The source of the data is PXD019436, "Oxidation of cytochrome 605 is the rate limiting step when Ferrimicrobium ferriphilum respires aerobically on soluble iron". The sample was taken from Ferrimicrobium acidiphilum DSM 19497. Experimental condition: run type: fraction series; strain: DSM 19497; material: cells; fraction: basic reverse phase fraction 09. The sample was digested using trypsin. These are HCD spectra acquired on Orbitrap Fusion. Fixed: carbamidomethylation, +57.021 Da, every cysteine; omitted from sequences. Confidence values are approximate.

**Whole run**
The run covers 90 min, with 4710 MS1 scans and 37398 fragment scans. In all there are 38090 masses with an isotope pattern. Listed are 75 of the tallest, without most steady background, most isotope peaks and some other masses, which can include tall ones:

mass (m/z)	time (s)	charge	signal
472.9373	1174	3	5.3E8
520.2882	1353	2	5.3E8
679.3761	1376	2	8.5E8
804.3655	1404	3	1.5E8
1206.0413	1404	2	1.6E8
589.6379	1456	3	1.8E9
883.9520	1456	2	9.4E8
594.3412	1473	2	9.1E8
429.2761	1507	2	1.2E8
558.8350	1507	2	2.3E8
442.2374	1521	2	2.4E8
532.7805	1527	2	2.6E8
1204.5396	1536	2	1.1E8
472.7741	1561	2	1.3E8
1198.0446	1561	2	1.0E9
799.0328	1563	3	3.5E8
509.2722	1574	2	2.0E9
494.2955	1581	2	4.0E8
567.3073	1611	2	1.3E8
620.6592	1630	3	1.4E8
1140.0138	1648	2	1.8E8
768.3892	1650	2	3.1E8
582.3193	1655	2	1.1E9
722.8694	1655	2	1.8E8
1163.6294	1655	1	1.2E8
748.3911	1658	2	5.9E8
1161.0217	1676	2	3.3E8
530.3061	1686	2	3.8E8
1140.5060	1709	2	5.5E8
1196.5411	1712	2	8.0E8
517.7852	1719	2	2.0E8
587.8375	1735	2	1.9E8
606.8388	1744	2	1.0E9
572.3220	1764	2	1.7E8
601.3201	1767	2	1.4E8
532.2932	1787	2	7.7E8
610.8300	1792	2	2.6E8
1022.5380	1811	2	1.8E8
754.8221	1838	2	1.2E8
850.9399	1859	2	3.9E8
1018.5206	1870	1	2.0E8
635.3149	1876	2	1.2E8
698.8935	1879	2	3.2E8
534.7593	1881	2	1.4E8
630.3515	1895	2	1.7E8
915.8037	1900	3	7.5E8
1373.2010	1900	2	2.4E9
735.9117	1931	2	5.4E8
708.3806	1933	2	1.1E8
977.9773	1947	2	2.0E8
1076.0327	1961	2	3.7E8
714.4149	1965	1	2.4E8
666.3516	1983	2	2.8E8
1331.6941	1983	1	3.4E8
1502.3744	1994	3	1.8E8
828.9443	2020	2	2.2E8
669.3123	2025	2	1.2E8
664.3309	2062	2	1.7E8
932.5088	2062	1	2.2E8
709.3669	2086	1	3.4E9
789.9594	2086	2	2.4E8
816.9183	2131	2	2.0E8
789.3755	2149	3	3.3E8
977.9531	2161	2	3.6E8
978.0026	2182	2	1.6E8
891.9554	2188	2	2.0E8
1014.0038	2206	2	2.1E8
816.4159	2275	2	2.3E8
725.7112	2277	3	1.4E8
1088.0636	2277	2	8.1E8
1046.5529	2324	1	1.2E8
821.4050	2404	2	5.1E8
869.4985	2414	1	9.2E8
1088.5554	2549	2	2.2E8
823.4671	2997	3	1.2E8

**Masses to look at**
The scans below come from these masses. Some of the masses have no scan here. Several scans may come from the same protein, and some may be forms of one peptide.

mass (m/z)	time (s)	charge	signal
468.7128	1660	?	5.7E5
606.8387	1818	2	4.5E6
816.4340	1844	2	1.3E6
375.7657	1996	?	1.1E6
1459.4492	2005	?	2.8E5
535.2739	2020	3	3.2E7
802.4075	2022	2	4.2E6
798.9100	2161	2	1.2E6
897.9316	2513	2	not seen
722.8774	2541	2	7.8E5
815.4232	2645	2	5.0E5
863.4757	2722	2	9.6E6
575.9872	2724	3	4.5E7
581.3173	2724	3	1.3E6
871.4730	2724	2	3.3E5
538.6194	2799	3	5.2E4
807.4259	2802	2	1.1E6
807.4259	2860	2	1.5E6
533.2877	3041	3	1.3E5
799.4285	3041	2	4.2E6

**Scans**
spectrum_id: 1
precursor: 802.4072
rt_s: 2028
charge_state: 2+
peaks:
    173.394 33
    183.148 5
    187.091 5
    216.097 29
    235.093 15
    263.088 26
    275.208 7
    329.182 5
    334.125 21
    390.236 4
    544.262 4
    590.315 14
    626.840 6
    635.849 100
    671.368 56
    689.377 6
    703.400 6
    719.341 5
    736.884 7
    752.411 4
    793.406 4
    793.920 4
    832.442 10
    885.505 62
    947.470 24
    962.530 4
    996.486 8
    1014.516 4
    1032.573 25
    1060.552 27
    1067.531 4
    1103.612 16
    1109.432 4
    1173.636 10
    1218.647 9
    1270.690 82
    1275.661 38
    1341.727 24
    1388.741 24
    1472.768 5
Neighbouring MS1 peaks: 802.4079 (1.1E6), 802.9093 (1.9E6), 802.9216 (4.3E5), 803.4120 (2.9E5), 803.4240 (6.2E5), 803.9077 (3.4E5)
Peaks accounted for:
235.093: a2
263.088: b2
275.208: y2
334.125: b3
390.236: y3
544.262: b5
590.315: y5
626.840: y11-H2O^2
635.849: y11^2
671.368: y12^2
703.400: y6
736.884: y13^2
793.406: precursor-H2O^2
832.442: y7
947.470: y8
996.486: b9-H2O
1060.552: y9
1067.531: b10-H2O
1173.636: y10
1270.690: y11
1341.727: y12
1472.768: y13
Match: MMAPILDEIAEDKK
Assignment confidence: firm

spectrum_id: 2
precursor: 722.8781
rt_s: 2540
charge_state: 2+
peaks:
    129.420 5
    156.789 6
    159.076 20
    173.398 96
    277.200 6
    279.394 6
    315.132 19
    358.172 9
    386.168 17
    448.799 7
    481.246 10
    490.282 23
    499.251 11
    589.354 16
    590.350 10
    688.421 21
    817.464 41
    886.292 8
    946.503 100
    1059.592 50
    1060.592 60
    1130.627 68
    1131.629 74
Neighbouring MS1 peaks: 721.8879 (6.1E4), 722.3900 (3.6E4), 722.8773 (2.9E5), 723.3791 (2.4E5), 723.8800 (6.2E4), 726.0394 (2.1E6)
Peaks accounted for:
315.132: b4
358.172: a5
386.168: b5
481.246: b6-H2O
490.282: y4
499.251: b6
589.354: y5
688.421: y6
817.464: y7
946.503: y8
1059.592: y9
1060.592: y9 M+1
1130.627: y10
1131.629: y10 M+1
Match: AGN[Deamidated]AALEEVVMALR
Assignment confidence: good

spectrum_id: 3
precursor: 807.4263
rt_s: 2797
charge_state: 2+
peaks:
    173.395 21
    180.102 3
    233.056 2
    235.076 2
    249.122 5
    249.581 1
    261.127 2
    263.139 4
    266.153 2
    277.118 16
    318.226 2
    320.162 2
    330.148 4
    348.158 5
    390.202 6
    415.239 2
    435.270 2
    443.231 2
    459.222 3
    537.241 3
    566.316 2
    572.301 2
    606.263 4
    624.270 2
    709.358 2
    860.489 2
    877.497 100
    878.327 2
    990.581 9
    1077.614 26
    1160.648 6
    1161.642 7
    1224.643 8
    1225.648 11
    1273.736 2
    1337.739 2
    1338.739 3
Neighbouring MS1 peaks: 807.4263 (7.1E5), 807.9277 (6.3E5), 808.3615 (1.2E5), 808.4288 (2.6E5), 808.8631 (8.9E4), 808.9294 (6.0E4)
Peaks accounted for:
235.076: int(M[Oxidation]S)
249.122: a2
261.127: int(IM[Oxidation])
277.118: b2
330.148: int(IM[Oxidation]S-H2O)
348.158: int(IM[Oxidation]S)
390.202: b3
435.270: y3
443.231: int(PTLM)
537.241: b4
566.316: y4
606.263: b5-H2O
624.270: b5
877.497: y7
990.581: y8
1077.614: y9
1160.648: y10-CH4SO
1161.642: y10-CH4SO M+1
1224.643: y10
1225.648: y10 M+1
1273.736: y11-CH4SO
1337.739: y11
1338.739: y11 M+1
Match: FEIM[Oxidation]SIPTLMLFR
Assignment confidence: firm

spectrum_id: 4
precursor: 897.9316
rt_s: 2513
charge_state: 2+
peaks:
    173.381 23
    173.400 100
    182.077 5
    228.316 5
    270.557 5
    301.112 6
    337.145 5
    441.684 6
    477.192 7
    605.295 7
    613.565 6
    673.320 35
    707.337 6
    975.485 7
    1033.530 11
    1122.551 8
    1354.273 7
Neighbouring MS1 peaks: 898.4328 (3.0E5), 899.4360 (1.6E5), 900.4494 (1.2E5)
Peaks accounted for:
301.112: y3-H2O
477.192: y5
605.295: b5
673.320: y7
975.485: b9
1122.551: b10
Match: LNVDYIEAGFPVASQGD
Assignment confidence: good

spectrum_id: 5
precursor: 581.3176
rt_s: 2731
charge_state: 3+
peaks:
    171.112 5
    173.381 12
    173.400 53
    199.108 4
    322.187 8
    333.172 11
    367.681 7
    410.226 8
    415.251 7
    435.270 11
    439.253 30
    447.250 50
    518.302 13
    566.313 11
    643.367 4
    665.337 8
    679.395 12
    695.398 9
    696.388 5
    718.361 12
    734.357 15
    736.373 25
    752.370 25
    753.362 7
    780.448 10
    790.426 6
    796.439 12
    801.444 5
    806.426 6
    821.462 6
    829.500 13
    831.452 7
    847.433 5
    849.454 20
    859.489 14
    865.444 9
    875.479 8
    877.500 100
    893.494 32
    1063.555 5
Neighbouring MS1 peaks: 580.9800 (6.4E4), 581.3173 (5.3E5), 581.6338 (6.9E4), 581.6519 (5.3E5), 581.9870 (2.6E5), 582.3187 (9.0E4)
Relative to scan 3, this peptide measures about 128.09 Da heavier. The peaks in common include that scan's y3, y4 and y7. Shifted by that mass: that scan's b3 to 518.302 (b4 here), b4 to 665.337 (b5 here), b5 to 752.370 (b6 here).
Peaks accounted for:
171.112: int(PT-CO)
199.108: int(PT)
322.187: y2
333.172: b5^2
367.681: b6-H2O^2
435.270: y3
439.253: y7^2
518.302: b4
566.313: y4
665.337: b5
679.395: y5
734.357: b6-H2O
752.370: b6
780.448: y6
847.433: b7-H2O
859.489: y7-H2O
865.444: b7
877.500: y7
1063.555: b9
Match: KFEIM[Oxidation]SIPTLMLFR
Assignment confidence: firm

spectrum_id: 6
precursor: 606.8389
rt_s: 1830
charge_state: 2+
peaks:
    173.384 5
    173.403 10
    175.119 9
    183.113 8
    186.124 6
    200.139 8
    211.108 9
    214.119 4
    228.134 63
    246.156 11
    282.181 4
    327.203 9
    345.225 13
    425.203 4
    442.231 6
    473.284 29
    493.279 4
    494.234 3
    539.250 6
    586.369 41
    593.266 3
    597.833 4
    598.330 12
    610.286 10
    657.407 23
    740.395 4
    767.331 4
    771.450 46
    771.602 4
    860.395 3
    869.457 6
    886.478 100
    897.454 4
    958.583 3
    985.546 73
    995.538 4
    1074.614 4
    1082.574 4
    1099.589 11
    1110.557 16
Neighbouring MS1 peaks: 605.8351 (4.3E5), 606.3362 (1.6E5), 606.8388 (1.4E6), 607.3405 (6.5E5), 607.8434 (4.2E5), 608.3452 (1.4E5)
Peaks accounted for:
175.119: y1
186.124: int(NV-CO)
200.139: a2
211.108: b2-NH3
214.119: int(NV)
228.134: b2
246.156: y2
327.203: b3
345.225: y3
425.203: b4-NH3
442.231: b4
473.284: y4
493.279: y9^2
539.250: b5-NH3
586.369: y5
597.833: precursor-H2O^2
598.330: precursor-NH3^2
610.286: b6-NH3
657.407: y6
740.395: b7
771.450: y7
869.457: y8-NH3
886.478: y8
985.546: y9
1099.589: y10
Match: LNVDNALQVAR
Assignment confidence: firm

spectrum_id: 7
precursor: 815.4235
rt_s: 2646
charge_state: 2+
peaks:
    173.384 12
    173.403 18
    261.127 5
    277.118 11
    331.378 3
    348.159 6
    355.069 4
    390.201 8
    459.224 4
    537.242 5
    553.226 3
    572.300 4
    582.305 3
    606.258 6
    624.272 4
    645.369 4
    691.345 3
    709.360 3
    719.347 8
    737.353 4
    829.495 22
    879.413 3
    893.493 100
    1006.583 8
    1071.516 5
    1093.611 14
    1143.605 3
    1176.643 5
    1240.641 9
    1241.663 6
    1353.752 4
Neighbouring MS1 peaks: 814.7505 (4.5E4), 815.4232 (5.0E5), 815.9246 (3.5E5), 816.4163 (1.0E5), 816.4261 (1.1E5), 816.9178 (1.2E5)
Against scan 3, this peptide measures about 15.99 Da heavier. The peaks in common include that scan's b2, b3, b4 and b5. Shifted by that mass: that scan's y4 to 582.305, y7 to 893.493, y8 to 1006.583, y9 to 1093.611, y10 to 1240.641.
Peaks accounted for:
261.127: int(IM[Oxidation])
277.118: b2
348.159: int(IM[Oxidation]S)
390.201: b3
537.242: b4
582.305: y4
606.258: b5-H2O
624.272: b5
709.360: a6
719.347: b6-H2O
737.353: b6
829.495: y7-CH4SO
893.493: y7
1006.583: y8
1093.611: y9
1176.643: y10-CH4SO
1240.641: y10
1353.752: y11
Match: FEIM[Oxidation]SIPTLM[Oxidation]LFR
Assignment confidence: firm

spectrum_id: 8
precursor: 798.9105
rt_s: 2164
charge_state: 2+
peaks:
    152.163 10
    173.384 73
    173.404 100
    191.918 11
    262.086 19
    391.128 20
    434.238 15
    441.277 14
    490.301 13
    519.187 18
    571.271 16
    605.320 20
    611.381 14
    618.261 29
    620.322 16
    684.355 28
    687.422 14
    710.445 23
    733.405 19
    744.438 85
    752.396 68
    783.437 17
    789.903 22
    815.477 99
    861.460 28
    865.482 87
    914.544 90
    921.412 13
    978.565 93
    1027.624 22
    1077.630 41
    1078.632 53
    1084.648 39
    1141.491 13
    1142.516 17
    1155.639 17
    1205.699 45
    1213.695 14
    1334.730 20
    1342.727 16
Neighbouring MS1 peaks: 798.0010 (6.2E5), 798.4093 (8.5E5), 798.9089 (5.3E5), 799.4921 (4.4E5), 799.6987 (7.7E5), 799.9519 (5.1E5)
Peaks accounted for:
262.086: b2
391.128: b3
490.301: y4
519.187: b4
605.320: y5
618.261: b5
752.396: y6
789.903: precursor-NH3^2
865.482: y7
978.565: y8
1077.630: y9
1078.632: y9 M+1
1205.699: y10
1334.730: y11
Match: M[Oxidation]NEQVIIFDTTLR as its M+1 isotope
Assignment confidence: firm

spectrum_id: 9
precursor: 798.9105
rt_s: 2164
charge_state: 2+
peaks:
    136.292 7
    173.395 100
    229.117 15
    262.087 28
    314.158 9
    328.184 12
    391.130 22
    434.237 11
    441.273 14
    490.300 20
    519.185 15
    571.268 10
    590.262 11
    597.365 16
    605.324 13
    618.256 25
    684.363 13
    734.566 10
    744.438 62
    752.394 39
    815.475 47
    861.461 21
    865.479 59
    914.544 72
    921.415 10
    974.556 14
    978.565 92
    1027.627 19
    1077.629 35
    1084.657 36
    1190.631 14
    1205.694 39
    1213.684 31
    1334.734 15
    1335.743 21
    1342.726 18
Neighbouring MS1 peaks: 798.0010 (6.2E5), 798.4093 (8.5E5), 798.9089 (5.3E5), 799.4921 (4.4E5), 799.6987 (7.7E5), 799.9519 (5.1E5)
Peaks accounted for:
262.087: b2
391.130: b3
490.300: y4
519.185: b4
590.262: a5
605.324: y5
618.256: b5
752.394: y6
865.479: y7
978.565: y8
1077.629: y9
1205.694: y10
1334.734: y11
1335.743: y11 M+1
Match: M[Oxidation]NEQVIIFDTTLR as its M+1 isotope
Assignment confidence: firm

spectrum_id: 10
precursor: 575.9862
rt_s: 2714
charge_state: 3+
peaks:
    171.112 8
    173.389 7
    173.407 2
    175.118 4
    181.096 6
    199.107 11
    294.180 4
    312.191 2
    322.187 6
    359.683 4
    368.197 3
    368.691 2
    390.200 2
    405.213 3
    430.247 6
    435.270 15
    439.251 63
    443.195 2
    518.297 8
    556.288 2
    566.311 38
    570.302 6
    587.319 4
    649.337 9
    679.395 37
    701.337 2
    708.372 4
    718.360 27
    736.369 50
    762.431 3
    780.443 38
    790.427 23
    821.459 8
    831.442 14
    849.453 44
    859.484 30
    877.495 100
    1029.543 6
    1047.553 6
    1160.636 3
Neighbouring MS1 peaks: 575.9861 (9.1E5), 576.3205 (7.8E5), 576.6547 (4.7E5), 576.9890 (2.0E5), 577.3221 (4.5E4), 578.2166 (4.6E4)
Relative to scan 5, this peptide measures about 15.99 Da lighter. Recurring here: that scan's b4, y2, y3, y4, y5, y6, y7 and y7^2. Moved by the same mass: scan 5's b5 to 649.337, b6 to 736.369, b7 to 849.453, b9 to 1047.553.
Peaks accounted for:
171.112: int(PT-CO)
175.118: y1
181.096: int(PT-H2O)
199.107: int(PT)
294.180: int(IPT-H2O)
312.191: int(IPT)
322.187: y2
359.683: b6-H2O^2
368.691: b6^2
390.200: int(FEI)
405.213: b3
430.247: y7-H2O^2
435.270: y3
439.251: y7^2
518.297: b4
566.311: y4
649.337: b5
679.395: y5
708.372: a6
718.360: b6-H2O
736.369: b6
762.431: y6-H2O
780.443: y6
790.427: y13-H2O^2
821.459: a7
831.442: b7-H2O
849.453: b7
859.484: y7-H2O
877.495: y7
1029.543: b9-H2O
1047.553: b9
1160.636: b10
Match: KFEIMSIPTLMLFR
Assignment confidence: firm

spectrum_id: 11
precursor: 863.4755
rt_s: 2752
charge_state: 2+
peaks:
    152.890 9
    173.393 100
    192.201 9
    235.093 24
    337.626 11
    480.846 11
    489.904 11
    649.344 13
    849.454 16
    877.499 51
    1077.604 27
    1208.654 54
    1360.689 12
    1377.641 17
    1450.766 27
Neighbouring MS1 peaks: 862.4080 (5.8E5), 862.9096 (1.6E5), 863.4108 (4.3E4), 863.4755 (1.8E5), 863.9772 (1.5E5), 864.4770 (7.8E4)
The same neutral mass as scan 10, at another charge. Shared peaks include that scan's b5, b7 and y7.
Peaks accounted for:
649.344: b5
849.454: b7
877.499: y7
1077.604: y9
1208.654: y10
1450.766: y12
Match: KFEIMSIPTLMLFR
Assignment confidence: good

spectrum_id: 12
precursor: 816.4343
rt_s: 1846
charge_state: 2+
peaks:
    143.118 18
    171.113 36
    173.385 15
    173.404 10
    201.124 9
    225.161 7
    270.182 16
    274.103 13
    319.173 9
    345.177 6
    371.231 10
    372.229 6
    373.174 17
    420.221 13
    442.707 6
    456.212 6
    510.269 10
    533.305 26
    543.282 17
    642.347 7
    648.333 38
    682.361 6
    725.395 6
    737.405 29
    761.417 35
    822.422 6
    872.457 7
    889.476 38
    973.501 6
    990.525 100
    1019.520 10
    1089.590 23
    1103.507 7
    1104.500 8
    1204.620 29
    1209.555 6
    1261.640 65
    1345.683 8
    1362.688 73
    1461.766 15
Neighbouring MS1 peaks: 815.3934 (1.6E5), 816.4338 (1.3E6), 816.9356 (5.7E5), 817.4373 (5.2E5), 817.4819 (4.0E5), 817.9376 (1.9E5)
Peaks accounted for:
143.118: a2
171.113: b2
201.124: int(VT)
270.182: b3
274.103: int(TGD)
319.173: y3
371.231: b4
373.174: int(VTGD)
420.221: y4
533.305: y5
543.282: b6
642.347: b7
648.333: y6
761.417: y7
872.457: y8-NH3
889.476: y8
973.501: y9-NH3
990.525: y9
1089.590: y10
1204.620: y11
1261.640: y12
1362.688: y13
1461.766: y14
Match: AVVTGDVTQIDLTSGR
Assignment confidence: firm

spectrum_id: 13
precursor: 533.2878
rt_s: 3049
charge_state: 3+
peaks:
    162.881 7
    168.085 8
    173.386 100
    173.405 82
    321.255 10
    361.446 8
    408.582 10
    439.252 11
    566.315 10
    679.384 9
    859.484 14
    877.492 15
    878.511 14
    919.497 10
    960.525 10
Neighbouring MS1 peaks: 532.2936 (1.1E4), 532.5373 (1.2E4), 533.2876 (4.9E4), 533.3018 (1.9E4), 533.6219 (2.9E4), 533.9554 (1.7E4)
Relative to scan 10, the neutral mass is about 128.10 Da lighter. The peaks in common include scan 10's y4, y5, y7 and y7^2.
Peaks accounted for:
439.252: y7^2
566.315: y4
679.384: y5
859.484: y7-H2O
877.492: y7
Match: FEIMSIPTLMLFR
Assignment confidence: good

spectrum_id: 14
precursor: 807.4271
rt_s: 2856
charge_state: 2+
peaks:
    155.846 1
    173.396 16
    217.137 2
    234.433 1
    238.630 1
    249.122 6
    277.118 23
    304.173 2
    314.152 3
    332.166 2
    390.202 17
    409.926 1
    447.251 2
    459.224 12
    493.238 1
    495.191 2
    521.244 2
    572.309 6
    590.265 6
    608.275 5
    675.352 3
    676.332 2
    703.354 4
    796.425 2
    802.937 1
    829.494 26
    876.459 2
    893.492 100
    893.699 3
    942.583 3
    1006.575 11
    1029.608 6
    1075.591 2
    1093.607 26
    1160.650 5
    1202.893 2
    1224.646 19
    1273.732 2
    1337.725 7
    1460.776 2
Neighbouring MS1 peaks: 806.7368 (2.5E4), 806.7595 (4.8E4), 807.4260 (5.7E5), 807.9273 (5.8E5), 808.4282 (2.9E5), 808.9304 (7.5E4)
The same precursor as scan 3. A modification may sit on another residue here, which would move the fragments between the two sites. The peaks in common include that scan's b2, b3, y10 and y11.
Peaks accounted for:
249.122: a2
277.118: b2
314.152: int(IMS-H2O)
332.166: int(IMS)
390.202: b3
447.251: y7^2
459.224: int(PTLM[Oxidation])
521.244: b4
572.309: int(PTLM[Oxidation]L)
590.265: b5-H2O
608.275: b5
703.354: b6-H2O
829.494: y7-CH4SO
876.459: y7-NH3
893.492: y7
942.583: y8-CH4SO
1006.575: y8
1029.608: y9-CH4SO
1075.591: y9-H2O
1093.607: y9
1160.650: y10-CH4SO
1224.646: y10
1273.732: y11-CH4SO
1337.725: y11
Match: FEIMSIPTLM[Oxidation]LFR
Assignment confidence: firm

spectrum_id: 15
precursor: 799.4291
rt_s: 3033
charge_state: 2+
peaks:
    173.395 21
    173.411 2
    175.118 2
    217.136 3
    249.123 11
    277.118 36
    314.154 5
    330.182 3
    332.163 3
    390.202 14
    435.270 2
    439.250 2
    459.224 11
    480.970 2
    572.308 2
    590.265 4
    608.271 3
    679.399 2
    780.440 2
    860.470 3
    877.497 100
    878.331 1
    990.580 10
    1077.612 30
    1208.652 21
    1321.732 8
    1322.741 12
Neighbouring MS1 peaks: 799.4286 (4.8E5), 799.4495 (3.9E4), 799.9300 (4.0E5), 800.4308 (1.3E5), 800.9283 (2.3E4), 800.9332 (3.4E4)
Same neutral mass as scan 13, at another charge and at about the same time. The peaks in common include scan 13's y5, y7 and y7^2.
Peaks accounted for:
175.118: y1
249.123: a2
277.118: b2
314.154: int(IMS-H2O)
332.163: int(IMS)
390.202: b3
435.270: y3
439.250: y7^2
590.265: b5-H2O
608.271: b5
679.399: y5
780.440: y6
860.470: y7-NH3
877.497: y7
990.580: y8
1077.612: y9
1208.652: y10
1321.732: y11
1322.741: y11 M+1
Match: FEIMSIPTLMLFR
Assignment confidence: firm

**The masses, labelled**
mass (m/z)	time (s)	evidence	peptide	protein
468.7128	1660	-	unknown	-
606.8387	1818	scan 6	LNVDNALQVAR	trxA2
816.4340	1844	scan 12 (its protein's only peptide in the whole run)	AVVTGDVTQIDLTSGR	ybeZ (rests on one peptide)
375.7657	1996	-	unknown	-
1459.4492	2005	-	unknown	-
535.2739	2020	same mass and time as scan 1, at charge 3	MMAPILDEIAEDKK	trxA2
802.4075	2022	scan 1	MMAPILDEIAEDKK	trxA2
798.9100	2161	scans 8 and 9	M[Oxidation]NEQVIIFDTTLR as its M+1 isotope	leuA1
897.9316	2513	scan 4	LNVDYIEAGFPVASQGD	leuA1
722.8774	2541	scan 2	AGN[Deamidated]AALEEVVMALR	leuA1
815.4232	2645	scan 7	FEIM[Oxidation]SIPTLM[Oxidation]LFR	trxA2
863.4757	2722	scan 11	KFEIMSIPTLMLFR	trxA2
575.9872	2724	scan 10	KFEIMSIPTLMLFR	trxA2
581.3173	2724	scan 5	KFEIM[Oxidation]SIPTLMLFR	trxA2
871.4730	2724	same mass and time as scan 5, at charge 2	KFEIM[Oxidation]SIPTLMLFR	trxA2
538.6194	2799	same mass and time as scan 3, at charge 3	FEIM[Oxidation]SIPTLMLFR	trxA2
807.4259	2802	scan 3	FEIM[Oxidation]SIPTLMLFR	trxA2
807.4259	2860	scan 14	FEIMSIPTLM[Oxidation]LFR	trxA2
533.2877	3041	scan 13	FEIMSIPTLMLFR	trxA2
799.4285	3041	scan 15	FEIMSIPTLMLFR	trxA2

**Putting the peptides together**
- Scans 1, 3, 5, 6, 7, 10, 11, 13, 14 and 15: 4 peptides of Thioredoxin (trxA2, A0A0D8FT52). These scans cover residues 38-51 and 59-83 of its 110 residues.
- Scans 2, 4, 8 and 9: 3 peptides of 2-isopropylmalate synthase (leuA1, A0A0D8FWY0). These scans cover residues 1-13, 38-54 and 234-247 of its 511 residues.